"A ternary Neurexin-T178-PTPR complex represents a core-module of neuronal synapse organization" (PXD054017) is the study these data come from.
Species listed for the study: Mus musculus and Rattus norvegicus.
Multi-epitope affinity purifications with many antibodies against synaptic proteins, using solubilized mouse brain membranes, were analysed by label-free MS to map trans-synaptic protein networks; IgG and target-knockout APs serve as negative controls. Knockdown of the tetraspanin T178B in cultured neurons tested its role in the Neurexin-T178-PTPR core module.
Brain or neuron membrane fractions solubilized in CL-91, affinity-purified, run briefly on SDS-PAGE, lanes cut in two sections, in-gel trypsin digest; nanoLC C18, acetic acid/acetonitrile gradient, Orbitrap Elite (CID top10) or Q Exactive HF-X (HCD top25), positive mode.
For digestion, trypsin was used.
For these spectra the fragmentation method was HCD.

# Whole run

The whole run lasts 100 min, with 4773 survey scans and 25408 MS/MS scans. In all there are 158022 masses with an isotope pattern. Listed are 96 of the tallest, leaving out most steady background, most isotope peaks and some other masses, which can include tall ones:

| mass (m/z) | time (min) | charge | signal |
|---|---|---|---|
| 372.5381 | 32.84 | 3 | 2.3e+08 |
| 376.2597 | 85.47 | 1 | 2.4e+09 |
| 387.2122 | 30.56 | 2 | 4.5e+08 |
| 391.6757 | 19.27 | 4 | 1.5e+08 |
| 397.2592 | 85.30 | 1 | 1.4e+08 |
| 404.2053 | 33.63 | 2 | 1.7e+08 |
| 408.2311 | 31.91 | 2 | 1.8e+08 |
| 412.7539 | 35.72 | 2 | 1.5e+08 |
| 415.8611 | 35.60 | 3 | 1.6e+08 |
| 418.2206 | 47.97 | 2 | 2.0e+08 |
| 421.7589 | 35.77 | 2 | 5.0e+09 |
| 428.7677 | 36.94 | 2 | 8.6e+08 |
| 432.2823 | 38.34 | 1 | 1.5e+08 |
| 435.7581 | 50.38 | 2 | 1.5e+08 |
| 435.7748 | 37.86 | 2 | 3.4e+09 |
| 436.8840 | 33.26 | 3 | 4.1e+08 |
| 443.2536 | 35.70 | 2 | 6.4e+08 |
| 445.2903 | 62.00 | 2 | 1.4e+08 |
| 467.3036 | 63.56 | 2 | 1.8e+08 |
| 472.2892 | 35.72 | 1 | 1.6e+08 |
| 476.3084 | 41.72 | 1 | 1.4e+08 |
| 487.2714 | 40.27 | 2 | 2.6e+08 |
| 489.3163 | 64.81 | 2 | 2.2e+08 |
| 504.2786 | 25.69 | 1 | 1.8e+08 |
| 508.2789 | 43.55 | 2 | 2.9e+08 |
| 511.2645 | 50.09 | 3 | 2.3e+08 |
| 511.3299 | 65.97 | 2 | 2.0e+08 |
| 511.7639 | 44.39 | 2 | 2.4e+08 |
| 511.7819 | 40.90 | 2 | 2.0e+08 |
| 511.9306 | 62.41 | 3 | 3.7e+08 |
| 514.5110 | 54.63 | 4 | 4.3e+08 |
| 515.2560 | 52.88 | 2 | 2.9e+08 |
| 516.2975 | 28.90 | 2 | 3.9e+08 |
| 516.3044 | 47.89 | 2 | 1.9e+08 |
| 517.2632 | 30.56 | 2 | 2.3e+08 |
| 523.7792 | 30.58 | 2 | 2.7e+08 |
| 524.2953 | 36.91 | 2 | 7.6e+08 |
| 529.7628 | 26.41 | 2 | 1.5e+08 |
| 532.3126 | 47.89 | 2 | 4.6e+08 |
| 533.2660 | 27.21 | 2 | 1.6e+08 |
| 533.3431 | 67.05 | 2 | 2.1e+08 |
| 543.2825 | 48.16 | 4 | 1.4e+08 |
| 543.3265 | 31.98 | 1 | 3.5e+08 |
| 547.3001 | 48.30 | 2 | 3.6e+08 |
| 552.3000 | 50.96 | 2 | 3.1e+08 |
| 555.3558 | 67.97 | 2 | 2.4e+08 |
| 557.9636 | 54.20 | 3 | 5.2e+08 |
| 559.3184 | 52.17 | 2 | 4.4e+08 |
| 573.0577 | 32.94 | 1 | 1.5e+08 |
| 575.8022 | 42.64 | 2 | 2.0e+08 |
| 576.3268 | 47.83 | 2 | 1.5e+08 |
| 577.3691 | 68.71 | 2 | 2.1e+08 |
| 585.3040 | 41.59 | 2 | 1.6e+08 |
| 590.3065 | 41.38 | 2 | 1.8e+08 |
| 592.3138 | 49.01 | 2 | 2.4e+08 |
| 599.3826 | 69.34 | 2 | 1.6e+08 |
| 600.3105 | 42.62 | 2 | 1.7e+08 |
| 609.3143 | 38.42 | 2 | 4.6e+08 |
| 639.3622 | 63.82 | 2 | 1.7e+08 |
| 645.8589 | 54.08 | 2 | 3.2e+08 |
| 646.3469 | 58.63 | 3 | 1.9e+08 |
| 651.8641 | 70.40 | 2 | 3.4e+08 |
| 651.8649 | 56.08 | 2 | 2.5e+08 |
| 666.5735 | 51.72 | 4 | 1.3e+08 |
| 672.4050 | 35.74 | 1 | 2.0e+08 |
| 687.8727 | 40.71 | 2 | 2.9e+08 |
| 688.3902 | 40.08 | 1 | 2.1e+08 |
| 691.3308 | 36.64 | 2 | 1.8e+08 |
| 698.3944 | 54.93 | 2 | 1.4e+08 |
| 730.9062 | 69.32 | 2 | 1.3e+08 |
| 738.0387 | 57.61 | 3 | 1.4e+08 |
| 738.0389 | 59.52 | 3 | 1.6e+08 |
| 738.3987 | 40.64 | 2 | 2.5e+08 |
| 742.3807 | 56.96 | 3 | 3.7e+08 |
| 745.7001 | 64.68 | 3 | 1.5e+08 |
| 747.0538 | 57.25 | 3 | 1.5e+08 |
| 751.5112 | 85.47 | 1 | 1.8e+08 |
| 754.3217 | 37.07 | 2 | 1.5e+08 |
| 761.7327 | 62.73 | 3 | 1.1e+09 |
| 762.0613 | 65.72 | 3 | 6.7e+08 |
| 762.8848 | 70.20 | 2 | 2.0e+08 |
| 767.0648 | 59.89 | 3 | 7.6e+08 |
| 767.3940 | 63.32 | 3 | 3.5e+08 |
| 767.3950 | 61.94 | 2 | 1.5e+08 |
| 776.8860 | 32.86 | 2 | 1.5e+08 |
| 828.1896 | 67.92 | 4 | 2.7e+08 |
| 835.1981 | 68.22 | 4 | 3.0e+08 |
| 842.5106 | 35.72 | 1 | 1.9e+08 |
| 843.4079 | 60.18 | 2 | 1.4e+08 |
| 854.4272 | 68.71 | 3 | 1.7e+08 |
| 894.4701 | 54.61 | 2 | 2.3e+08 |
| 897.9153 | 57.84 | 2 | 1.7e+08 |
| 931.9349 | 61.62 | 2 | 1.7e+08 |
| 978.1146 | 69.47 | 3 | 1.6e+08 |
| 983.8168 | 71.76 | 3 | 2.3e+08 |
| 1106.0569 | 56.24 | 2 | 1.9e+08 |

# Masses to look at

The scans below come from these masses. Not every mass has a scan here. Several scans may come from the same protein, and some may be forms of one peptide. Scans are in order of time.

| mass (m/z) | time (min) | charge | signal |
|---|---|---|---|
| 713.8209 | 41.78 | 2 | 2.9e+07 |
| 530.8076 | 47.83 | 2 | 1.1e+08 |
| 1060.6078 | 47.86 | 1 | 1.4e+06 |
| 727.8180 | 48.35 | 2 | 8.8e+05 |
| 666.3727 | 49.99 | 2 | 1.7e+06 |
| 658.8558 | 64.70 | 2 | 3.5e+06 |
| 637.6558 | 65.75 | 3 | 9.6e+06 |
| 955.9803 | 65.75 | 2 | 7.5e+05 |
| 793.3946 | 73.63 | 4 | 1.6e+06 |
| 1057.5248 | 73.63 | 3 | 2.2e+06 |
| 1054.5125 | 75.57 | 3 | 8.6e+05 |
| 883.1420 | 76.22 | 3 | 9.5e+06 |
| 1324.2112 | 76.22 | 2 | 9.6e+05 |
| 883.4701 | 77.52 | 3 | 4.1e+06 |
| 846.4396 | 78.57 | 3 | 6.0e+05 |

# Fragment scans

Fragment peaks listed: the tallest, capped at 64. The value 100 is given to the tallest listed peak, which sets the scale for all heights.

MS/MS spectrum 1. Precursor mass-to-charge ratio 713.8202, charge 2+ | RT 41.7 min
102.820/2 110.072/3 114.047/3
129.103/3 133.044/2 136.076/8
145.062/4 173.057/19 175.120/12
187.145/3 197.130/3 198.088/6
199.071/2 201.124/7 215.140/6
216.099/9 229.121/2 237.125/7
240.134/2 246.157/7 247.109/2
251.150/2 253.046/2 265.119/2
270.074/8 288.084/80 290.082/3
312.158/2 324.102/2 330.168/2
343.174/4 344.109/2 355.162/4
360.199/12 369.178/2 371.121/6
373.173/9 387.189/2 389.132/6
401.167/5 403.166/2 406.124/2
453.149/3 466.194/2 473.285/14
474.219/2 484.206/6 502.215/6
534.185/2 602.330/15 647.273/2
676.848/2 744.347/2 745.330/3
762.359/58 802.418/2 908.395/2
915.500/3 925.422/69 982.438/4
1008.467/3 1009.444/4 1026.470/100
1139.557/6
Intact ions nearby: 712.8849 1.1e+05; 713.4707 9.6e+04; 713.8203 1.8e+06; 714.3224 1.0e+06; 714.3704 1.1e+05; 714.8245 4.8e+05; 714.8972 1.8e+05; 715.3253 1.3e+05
Proposed peptide: DGDITYC(+57.02)ELNAR (99%)
Source protein: Neurexin-2 (Nrxn2, Q63374, Rattus norvegicus)
Marked peaks:
y1	175.12
y2	246.16
y3	360.20
y4	473.29
y5	602.33
y6	762.36
y7	925.42
y8	1026.47
y9	1139.56
b2	173.06
b3	288.08
b4	401.17
b5	502.22
y3-17	343.17
y6-18	744.35
y6-17	745.33
y6-17^2	373.17
y7-17	908.40
y8-18	1008.47
y8-17	1009.44
b3-18	270.07
b5-18	484.21
b6-18	647.27
a2	145.06
a5	474.22
int IT-28	187.15
int IT-18	197.13
int DI-28	201.12
int IT	215.14
int DI	229.12
int TY-28	237.13
int TY-18	247.11
int TY	265.12
int C(+57.02)E	290.08
int DIT-18	312.16
int YC(+57.02)	324.10
int DIT	330.17
int GDIT	387.19
int C(+57.02)EL	403.17
int YC(+57.02)E	453.15
imm C(cam)	133.04
imm Y	136.08

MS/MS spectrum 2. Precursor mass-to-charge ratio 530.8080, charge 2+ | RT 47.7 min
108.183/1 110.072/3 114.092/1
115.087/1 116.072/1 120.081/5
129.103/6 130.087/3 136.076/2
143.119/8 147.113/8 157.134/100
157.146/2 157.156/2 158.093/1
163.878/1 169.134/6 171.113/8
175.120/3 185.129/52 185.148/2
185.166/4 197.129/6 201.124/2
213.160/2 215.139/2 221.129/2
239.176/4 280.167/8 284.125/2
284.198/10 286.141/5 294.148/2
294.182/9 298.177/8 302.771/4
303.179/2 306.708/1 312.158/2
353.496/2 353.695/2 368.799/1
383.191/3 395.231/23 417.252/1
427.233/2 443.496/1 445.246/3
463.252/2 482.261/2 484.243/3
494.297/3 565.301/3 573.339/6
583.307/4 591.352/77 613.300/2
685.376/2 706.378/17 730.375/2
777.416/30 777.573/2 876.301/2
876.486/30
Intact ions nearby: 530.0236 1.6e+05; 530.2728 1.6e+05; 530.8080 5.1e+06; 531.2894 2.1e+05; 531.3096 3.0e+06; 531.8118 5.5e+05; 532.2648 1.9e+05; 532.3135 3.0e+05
Proposed peptide: AIVADPVTFK (99%)
Source protein: Neurexin-2 (Nrxn2, Q63374, Rattus norvegicus)
Marked peaks:
y1	147.11
y2	294.18
y3	395.23
y4	494.30
y5	591.35
y6	706.38
y6^2	353.70
y7	777.42
y8	876.49
b2	185.13
b3	284.20
y1-18	129.10
y1-17	130.09
y5-18	573.34
a2	157.13
int VA-28	143.12
int PV-28	169.13
int VA	171.11
int IV-28	185.17
int PV	197.13
int VT	201.12
int IV	213.16
int PVT-18	280.17
int ADP	284.13
int VAD	286.14
int PVT	298.18
int DPV	312.16
int VADP	383.19
int PVTF	445.25
imm F	120.08

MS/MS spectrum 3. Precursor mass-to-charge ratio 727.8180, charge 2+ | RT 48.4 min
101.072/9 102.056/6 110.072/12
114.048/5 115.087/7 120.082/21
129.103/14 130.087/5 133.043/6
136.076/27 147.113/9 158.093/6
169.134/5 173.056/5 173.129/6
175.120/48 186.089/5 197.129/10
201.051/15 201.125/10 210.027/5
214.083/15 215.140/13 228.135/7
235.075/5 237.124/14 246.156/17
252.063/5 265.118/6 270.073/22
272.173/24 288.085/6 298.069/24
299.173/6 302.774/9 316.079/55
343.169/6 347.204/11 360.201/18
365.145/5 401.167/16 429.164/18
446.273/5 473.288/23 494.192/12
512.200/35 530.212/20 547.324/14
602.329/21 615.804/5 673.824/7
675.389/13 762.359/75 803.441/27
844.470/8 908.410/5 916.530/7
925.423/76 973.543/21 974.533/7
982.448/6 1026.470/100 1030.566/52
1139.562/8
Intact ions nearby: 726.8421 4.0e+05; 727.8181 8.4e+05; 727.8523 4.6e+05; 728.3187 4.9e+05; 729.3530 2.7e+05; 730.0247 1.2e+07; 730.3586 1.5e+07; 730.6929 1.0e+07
Against scan 1, this peptide measures about 28.00 Da heavier. Shared peaks include scan 1's y2, y3, y4, y5, y6, y7, y8 and y9. Shifted by that mass: that scan's b2 to 201.05, b3 to 316.08, b4 to 429.16, b5 to 530.21.
Proposed peptide: (+27.99)-DGDITYC(+57.02)ELNAR (85%)
Source protein: Neurexin-2 (Nrxn2, Q63374, Rattus norvegicus)
Marked peaks:
y1	175.12
y2	246.16
y3	360.20
y4	473.29
y5	602.33
y6	762.36
y7	925.42
y8	1026.47
y9	1139.56
b2	201.05
b3	316.08
b4	429.16
b5	530.21
y1-17	158.09
b3-18	298.07
b5-18	512.20
a2	173.06
a3	288.09
a4	401.17
int NA	186.09
int IT-18	197.13
int IT	215.14
int LN	228.14
int TY-28	237.12
int TY	265.12
int LNA	299.17
imm E	102.06
imm C(cam)	133.04
imm Y	136.08

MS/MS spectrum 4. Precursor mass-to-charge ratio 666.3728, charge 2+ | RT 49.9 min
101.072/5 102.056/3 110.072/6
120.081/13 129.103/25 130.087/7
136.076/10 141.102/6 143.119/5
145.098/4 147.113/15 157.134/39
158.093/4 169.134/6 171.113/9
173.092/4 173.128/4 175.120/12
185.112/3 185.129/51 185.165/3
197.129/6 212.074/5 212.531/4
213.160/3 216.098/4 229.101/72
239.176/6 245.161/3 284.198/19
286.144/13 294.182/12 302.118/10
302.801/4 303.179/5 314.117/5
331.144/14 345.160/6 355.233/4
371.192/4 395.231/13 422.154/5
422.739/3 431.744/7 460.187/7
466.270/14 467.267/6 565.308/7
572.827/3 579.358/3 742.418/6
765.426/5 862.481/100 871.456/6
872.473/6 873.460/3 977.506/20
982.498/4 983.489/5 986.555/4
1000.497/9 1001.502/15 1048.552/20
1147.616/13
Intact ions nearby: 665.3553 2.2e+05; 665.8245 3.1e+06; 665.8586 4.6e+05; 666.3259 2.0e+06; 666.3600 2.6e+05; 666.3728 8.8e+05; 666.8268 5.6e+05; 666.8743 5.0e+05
Compared with scan 2, the neutral mass is about 271.13 Da heavier. The peaks in common include scan 2's b2 and b3. Moved by the same mass: scan 2's y2 to 565.31 (y4 here), y4 to 765.43 (y6 here), y5 to 862.48 (y7 here), y6 to 977.51 (y8 here), y7 to 1048.55 (y9 here).
Proposed peptide: AIVADPVTFK(+27.99)SR (85%); alternatively AIVADPVTFKS(+27.99)R (5%)
Source protein: Neurexin-2 (Nrxn2, Q63374, Rattus norvegicus)
Marked peaks (best match):
y1	175.12
y4	565.31
y6	765.43
y7	862.48
y7^2	431.74
y8	977.51
y9	1048.55
y10	1147.62
b2	185.13
b3	284.20
b4	355.23
y1-17	158.09
y7-18^2	422.74
a2	157.13
int VA-28	143.12
int PV-28	169.13
int VA	171.11
int IV-28	185.17
int PV	197.13
int IV	213.16
imm F	120.08

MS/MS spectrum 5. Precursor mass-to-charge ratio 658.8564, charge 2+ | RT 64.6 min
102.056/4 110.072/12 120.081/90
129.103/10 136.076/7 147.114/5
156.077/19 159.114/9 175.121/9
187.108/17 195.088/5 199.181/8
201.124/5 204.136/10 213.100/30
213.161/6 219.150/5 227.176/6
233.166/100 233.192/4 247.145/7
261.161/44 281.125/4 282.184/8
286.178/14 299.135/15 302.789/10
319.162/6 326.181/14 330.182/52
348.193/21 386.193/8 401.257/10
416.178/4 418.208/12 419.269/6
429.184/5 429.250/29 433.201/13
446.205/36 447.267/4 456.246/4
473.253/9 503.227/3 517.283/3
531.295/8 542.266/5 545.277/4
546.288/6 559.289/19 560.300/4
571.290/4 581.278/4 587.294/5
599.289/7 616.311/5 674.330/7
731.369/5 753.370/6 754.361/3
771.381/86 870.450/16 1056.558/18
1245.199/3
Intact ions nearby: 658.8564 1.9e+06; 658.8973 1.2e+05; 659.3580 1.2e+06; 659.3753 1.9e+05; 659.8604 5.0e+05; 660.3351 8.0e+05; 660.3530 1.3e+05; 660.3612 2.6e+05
Proposed peptide: FISVVPSNFIGH (99%)
Source protein: Neurexin-2 (Nrxn2, Q63374, Rattus norvegicus)
Marked peaks:
y1	156.08
y2	213.10
y3	326.18
y4	473.25
y5	587.29
y6	674.33
y7	771.38
y7^2	386.19
y8	870.45
y10	1056.56
b2	261.16
b3	348.19
b4	447.27
y2-18	195.09
y7-18	753.37
y7-17	754.36
b3-18	330.18
b4-18	429.25
a2	233.17
a4	419.27
int SV-28	159.11
int SV	187.11
int IS	201.12
int PSN-18	281.13
int SVV	286.18
int PSN	299.14
int PSNF	446.21
int PSNFI	559.29
int PSNFIG	616.31
imm H	110.07
imm F	120.08

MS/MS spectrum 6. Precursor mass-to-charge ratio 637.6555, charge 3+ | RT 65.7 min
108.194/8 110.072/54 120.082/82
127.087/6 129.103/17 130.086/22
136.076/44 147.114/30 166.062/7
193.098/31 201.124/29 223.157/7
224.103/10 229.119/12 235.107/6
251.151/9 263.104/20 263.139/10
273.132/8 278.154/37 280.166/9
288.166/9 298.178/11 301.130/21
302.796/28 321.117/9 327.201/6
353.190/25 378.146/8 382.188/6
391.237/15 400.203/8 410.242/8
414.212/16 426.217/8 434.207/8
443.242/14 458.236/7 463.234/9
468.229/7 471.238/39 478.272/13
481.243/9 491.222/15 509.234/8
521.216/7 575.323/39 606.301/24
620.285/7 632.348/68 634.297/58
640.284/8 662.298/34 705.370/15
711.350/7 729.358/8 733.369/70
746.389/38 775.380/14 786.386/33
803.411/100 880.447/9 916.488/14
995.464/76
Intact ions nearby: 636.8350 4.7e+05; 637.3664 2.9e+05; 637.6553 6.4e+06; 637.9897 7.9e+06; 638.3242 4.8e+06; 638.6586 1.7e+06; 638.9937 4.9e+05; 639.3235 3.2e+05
Proposed peptide: GYIHYVFDLGNGPSLMK (99%)
Source protein: Neurexin-2 (Nrxn2, Q63374, Rattus norvegicus)
Marked peaks:
y1	147.11
y2	278.15
y3	391.24
y4	478.27
y5	575.32
y5^2	288.17
y6	632.35
y7	746.39
y8	803.41
y9	916.49
b4	471.24
b5	634.30
b6	733.37
b7	880.45
b8	995.46
y1-18	129.10
y1-17	130.09
y7-17	729.36
y8-17	786.39
a2	193.10
a4	443.24
a6	705.37
int SL	201.12
int IH-28	223.16
int DL	229.12
int FD-28	235.11
int IH	251.15
int FD	263.10
int YV	263.14
int PSL-18	280.17
int PSL	298.18
int HY	301.13
int HYV	400.20
int YIH	414.21
imm H	110.07
imm F	120.08
imm Y	136.08

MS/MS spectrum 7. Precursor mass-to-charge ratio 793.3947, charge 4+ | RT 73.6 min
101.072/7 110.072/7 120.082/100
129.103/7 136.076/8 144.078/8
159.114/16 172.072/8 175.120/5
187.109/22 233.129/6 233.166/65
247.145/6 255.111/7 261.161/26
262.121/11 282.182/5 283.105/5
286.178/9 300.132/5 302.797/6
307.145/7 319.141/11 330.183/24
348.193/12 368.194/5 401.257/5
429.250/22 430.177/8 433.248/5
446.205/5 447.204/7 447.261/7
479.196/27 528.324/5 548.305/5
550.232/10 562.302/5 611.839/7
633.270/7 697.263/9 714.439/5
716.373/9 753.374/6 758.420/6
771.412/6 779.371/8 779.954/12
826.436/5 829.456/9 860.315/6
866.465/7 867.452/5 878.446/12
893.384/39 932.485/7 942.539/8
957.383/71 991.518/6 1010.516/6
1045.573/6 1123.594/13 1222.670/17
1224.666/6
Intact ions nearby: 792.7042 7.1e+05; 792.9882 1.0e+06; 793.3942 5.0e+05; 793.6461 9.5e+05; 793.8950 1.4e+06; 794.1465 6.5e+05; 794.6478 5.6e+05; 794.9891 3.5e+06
Compared with scan 5, this peptide measures about 1853.85 Da heavier. Recurring here: that scan's b2, b3 and b4.
Proposed peptide: FISVVPSNFIGHLSGLVFNGQPYM(+15.99)DQC(+57.02)K (90%)
Source protein: Neurexin-2 (Nrxn2, Q63374, Rattus norvegicus)
Marked peaks:
y2	307.15
y4	550.23
y5	697.26
y7	957.38
y7^2	479.20
b2	261.16
b3	348.19
b4	447.26
b9	991.52
y1-18	129.10
y5-64	633.27
y7-64	893.38
b3-18	330.18
b4-18	429.25
b5-18	528.32
b8-18	826.44
a2	233.17
int NG-28	144.08
int SV-28	159.11
int NG	172.07
int SV	187.11
int VF	247.15
int NF	262.12
int SVV	286.18
int NGQ	300.13
int FNG	319.14
int PSNF	446.21
imm Q	101.07
imm H	110.07
imm F	120.08
imm Y	136.08

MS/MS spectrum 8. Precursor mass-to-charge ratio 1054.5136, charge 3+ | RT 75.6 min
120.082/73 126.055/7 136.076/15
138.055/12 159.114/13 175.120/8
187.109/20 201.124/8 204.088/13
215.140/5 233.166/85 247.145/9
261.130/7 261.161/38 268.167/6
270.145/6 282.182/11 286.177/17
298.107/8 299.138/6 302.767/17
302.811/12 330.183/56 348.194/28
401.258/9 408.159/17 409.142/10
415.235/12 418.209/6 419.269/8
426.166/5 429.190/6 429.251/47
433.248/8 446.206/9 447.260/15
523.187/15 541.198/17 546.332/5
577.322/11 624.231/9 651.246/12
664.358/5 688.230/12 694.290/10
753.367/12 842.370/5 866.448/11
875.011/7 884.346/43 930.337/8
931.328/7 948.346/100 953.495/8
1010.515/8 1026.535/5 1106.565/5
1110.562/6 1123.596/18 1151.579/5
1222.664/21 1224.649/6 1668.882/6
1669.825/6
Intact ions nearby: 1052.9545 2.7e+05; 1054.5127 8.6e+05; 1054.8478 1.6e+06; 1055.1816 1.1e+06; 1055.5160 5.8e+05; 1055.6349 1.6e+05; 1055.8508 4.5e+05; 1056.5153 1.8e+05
Proposed peptide: FISVVPSNFIGHLSGLVFNGQPYM(+15.99)DQC(+47.98)K (30%)
Source protein: Neurexin-2 (Nrxn2, Q63374, Rattus norvegicus), if the peptide is right
Marked peaks:
y2	298.11
y3	426.17
y4	541.20
y5	688.23
y7	948.35
y10^2	624.23
b2	261.16
b3	348.19
b4	447.26
b5	546.33
y3-18	408.16
y3-17	409.14
y4-18	523.19
y7-64	884.35
y7-18	930.34
y7-17	931.33
b3-18	330.18
b4-18	429.25
a2	233.17
a4	419.27
int SV-28	159.11
int SV	187.11
int IS	201.12
int VF	247.15
int SVV-18	268.17
int SVV	286.18
int PSN	299.14
int VFNG	418.21
int PSNF	446.21
int PYM(+15.99)DQ	651.25
imm F	120.08
imm Y	136.08

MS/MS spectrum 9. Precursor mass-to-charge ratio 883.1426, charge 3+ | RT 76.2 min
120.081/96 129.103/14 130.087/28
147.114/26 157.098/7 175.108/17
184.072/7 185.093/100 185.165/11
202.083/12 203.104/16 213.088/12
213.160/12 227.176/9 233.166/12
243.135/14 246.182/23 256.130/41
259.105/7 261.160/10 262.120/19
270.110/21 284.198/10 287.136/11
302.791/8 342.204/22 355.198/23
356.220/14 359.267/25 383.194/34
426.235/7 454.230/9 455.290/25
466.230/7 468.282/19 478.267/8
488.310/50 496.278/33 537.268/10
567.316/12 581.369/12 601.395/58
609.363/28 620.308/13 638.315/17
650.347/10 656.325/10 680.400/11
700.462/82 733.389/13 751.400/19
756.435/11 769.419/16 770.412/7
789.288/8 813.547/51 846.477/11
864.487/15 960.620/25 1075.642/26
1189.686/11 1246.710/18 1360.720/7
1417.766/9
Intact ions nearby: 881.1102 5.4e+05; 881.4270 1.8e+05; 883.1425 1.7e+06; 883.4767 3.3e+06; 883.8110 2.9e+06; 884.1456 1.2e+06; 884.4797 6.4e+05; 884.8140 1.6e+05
Proposed peptide: TTAPDGLLLFNSGNGNDFIVIELVK (99%)
Source protein: Neurexin-2 (Nrxn2, Q63374, Rattus norvegicus)
Marked peaks:
y1	147.11
y2	246.18
y3	359.27
y4	488.31
y5	601.40
y6	700.46
y7	813.55
y8	960.62
y9	1075.64
y10	1189.69
y11	1246.71
y13	1417.77
b2	203.10
b7	656.33
b8	769.42
y1-18	129.10
y1-17	130.09
b2-18	185.09
b3-18	256.13
b7-18	638.32
b8-18	751.40
b9-18	864.49
a2	175.11
int NS-18	184.07
int IV-28	185.17
int NS	202.08
int PD	213.09
int IV	213.16
int LL	227.18
int LF-28	233.17
int IE	243.14
int NSG	259.11
int LF	261.16
int FN	262.12
int PDG	270.11
int GLL	284.20
int VIE	342.20
int IEL	356.22
int PDGL	383.19
int IVIE	455.29
int PDGLL	496.28
int PDGLLL	609.36
imm F	120.08

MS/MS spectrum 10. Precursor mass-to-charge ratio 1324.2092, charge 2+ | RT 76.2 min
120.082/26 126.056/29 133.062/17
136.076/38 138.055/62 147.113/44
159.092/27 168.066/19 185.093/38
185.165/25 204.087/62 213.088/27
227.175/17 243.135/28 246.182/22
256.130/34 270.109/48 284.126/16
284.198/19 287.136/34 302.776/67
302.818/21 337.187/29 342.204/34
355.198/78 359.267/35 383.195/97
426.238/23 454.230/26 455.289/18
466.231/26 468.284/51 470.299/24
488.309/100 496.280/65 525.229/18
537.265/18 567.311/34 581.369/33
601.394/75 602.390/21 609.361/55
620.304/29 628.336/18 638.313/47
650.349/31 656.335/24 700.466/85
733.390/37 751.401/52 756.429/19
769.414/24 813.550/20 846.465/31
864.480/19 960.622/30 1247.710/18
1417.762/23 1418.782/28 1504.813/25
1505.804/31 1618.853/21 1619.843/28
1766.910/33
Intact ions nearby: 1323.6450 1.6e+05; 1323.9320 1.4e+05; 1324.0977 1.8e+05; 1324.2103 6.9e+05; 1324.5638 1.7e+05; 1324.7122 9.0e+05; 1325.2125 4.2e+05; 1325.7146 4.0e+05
The same neutral mass as scan 9, in a different charge state and at about the same time. The peaks in common include scan 9's y2, y3, y4, y5, y6, y7, y8 and y13.
Proposed peptide: TTAPDGLLLFNSGNGNDFIVIELVK (99%)
Source protein: Neurexin-2 (Nrxn2, Q63374, Rattus norvegicus)
Marked peaks:
y1	147.11
y2	246.18
y3	359.27
y4	488.31
y5	601.39
y6	700.47
y7	813.55
y8	960.62
y13	1417.76
y14	1504.81
y15	1618.85
b7	656.34
b8	769.41
y4-18	470.30
b2-18	185.09
b3-18	256.13
b6-18	525.23
b7-18	638.31
b8-18	751.40
b9-18	864.48
a7	628.34
int PDG	270.11
int APD	284.13
int GLL	284.20
int VIE	342.20
int PDGL	383.20
int IVIE	455.29
int PDGLL	496.28
int PDGLLL	609.36
imm F	120.08
y14 13C	1505.80
y15 13C	1619.84

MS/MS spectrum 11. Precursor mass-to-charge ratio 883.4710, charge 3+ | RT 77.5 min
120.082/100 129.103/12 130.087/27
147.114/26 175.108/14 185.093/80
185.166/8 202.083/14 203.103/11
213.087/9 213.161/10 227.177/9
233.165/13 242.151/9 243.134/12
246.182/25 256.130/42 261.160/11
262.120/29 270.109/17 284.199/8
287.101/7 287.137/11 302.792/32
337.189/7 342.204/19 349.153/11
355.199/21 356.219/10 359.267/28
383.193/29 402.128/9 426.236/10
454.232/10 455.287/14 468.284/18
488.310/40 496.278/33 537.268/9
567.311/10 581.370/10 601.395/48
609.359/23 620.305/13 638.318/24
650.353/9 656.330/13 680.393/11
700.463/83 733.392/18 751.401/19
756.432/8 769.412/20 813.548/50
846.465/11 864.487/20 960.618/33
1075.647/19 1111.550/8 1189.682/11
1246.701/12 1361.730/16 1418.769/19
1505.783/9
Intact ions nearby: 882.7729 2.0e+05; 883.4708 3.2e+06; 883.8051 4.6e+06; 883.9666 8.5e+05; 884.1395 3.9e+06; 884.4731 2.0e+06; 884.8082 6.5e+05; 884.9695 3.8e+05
Relative to scan 9, the neutral mass is about 0.99 Da heavier. Recurring here: scan 9's y4, y5, y6, y7, y8, y9, y10 and y11. Moved by the same mass: scan 9's y13 to 1418.77.
Proposed peptide: TTAPDGLLLFNSGN(+0.98)GNDFIVIELVK (98%)
Source protein: Neurexin-2 (Nrxn2, Q63374, Rattus norvegicus)
Marked peaks:
y1	147.11
y2	246.18
y3	359.27
y4	488.31
y5	601.40
y6	700.46
y7	813.55
y8	960.62
y9	1075.65
y10	1189.68
y11	1246.70
y12	1361.73
y13	1418.77
y14	1505.78
b2	203.10
b7	656.33
b8	769.41
y1-18	129.10
y1-17	130.09
b2-18	185.09
b3-18	256.13
b7-18	638.32
b8-18	751.40
b9-18	864.49
a2	175.11
int IV-28	185.17
int NS	202.08
int PD	213.09
int IV	213.16
int LL	227.18
int LF-28	233.17
int IE	243.13
int LF	261.16
int FN	262.12
int PDG	270.11
int GLL	284.20
int N(+0.98)GN	287.10
int VIE	342.20
int FNS	349.15
int IEL	356.22
int PDGL	383.19
int N(+0.98)GND	402.13
int IVIE	455.29
int PDGLL	496.28
int PDGLLL	609.36
imm F	120.08

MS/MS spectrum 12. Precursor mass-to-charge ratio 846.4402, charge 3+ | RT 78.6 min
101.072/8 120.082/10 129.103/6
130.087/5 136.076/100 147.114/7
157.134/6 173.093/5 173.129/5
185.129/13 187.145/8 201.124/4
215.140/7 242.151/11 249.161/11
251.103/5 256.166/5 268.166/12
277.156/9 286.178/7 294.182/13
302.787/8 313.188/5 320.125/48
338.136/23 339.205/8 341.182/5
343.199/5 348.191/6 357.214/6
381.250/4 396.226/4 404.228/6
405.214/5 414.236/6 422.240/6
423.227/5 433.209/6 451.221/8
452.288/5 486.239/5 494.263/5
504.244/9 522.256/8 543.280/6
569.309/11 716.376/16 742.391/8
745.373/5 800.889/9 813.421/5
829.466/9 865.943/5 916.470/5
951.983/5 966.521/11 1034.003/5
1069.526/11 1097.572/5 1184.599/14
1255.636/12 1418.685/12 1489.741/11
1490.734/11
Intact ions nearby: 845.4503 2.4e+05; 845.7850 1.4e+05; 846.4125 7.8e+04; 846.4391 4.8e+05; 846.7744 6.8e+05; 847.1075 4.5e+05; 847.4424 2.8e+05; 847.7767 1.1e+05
Proposed peptide: SSYLALATLQAYASMHLFFQFK (99%)
Source protein: Neurexin-2 (Nrxn2, Q63374, Rattus norvegicus)
Marked peaks:
y1	147.11
y2	294.18
y3	422.24
y4	569.31
y5	716.38
y6	829.47
y7	966.52
y8	1097.57
y9	1184.60
y10	1255.64
y11	1418.69
y12	1489.74
y12^2	745.37
y14^2	865.94
y15^2	916.47
y16^2	951.98
b3	338.14
b4	451.22
b5	522.26
y1-18	129.10
y1-17	130.09
y2-17	277.16
y3-18	404.23
y3-17	405.21
y13-17^2	800.89
b3-18	320.13
b4-18	433.21
b5-18	504.24
a4	423.23
a5	494.26
int LA-28	157.13
int AT	173.09
int LA	185.13
int TL-28	187.15
int TL	215.14
int LQ	242.15
int SY	251.10
int ALA	256.17
int LAT-18	268.17
int LAT	286.18
int LQA	313.19
int TLQ	343.20
int YLA	348.19
int ALAT	357.21
int ATLQ	414.24
imm Q	101.07
imm F	120.08
imm Y	136.08
y12 13C	1490.73

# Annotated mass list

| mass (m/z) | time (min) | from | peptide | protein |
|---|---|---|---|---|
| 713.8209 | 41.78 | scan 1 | DGDITYC(+57.02)ELNAR | Nrxn2 |
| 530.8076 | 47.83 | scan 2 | AIVADPVTFK | Nrxn2 |
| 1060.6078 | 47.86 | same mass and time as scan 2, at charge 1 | AIVADPVTFK | Nrxn2 |
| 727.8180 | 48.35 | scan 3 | (+27.99)-DGDITYC(+57.02)ELNAR | Nrxn2 |
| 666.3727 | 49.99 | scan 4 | AIVADPVTFK(+27.99)SR (site uncertain) | Nrxn2 |
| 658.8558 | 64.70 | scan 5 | FISVVPSNFIGH | Nrxn2 |
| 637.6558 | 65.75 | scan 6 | GYIHYVFDLGNGPSLMK | Nrxn2 |
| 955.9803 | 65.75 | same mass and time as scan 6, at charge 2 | GYIHYVFDLGNGPSLMK | Nrxn2 |
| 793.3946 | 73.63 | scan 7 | FISVVPSNFIGHLSGLVFNGQPYM(+15.99)DQC(+57.02)K | Nrxn2 |
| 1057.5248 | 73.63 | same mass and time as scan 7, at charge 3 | FISVVPSNFIGHLSGLVFNGQPYM(+15.99)DQC(+57.02)K | Nrxn2 |
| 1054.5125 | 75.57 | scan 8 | FISVVPSNFIGHLSGLVFNGQPYM(+15.99)DQC(+47.98)K (only a guess) | Nrxn2, if the peptide is right |
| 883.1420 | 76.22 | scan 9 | TTAPDGLLLFNSGNGNDFIVIELVK | Nrxn2 |
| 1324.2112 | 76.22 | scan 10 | TTAPDGLLLFNSGNGNDFIVIELVK | Nrxn2 |
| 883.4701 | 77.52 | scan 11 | TTAPDGLLLFNSGN(+0.98)GNDFIVIELVK | Nrxn2 |
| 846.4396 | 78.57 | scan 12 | SSYLALATLQAYASMHLFFQFK | Nrxn2 |

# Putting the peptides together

- Scans 1, 2, 3, 4, 5, 6, 7, 9, 10, 11 and 12: 8 peptides of Neurexin-2 (Nrxn2, Q63374, Rattus norvegicus). These scans cover residues 873-912 and 917-992 of its 1715 residues. Scan 8 may belong here too.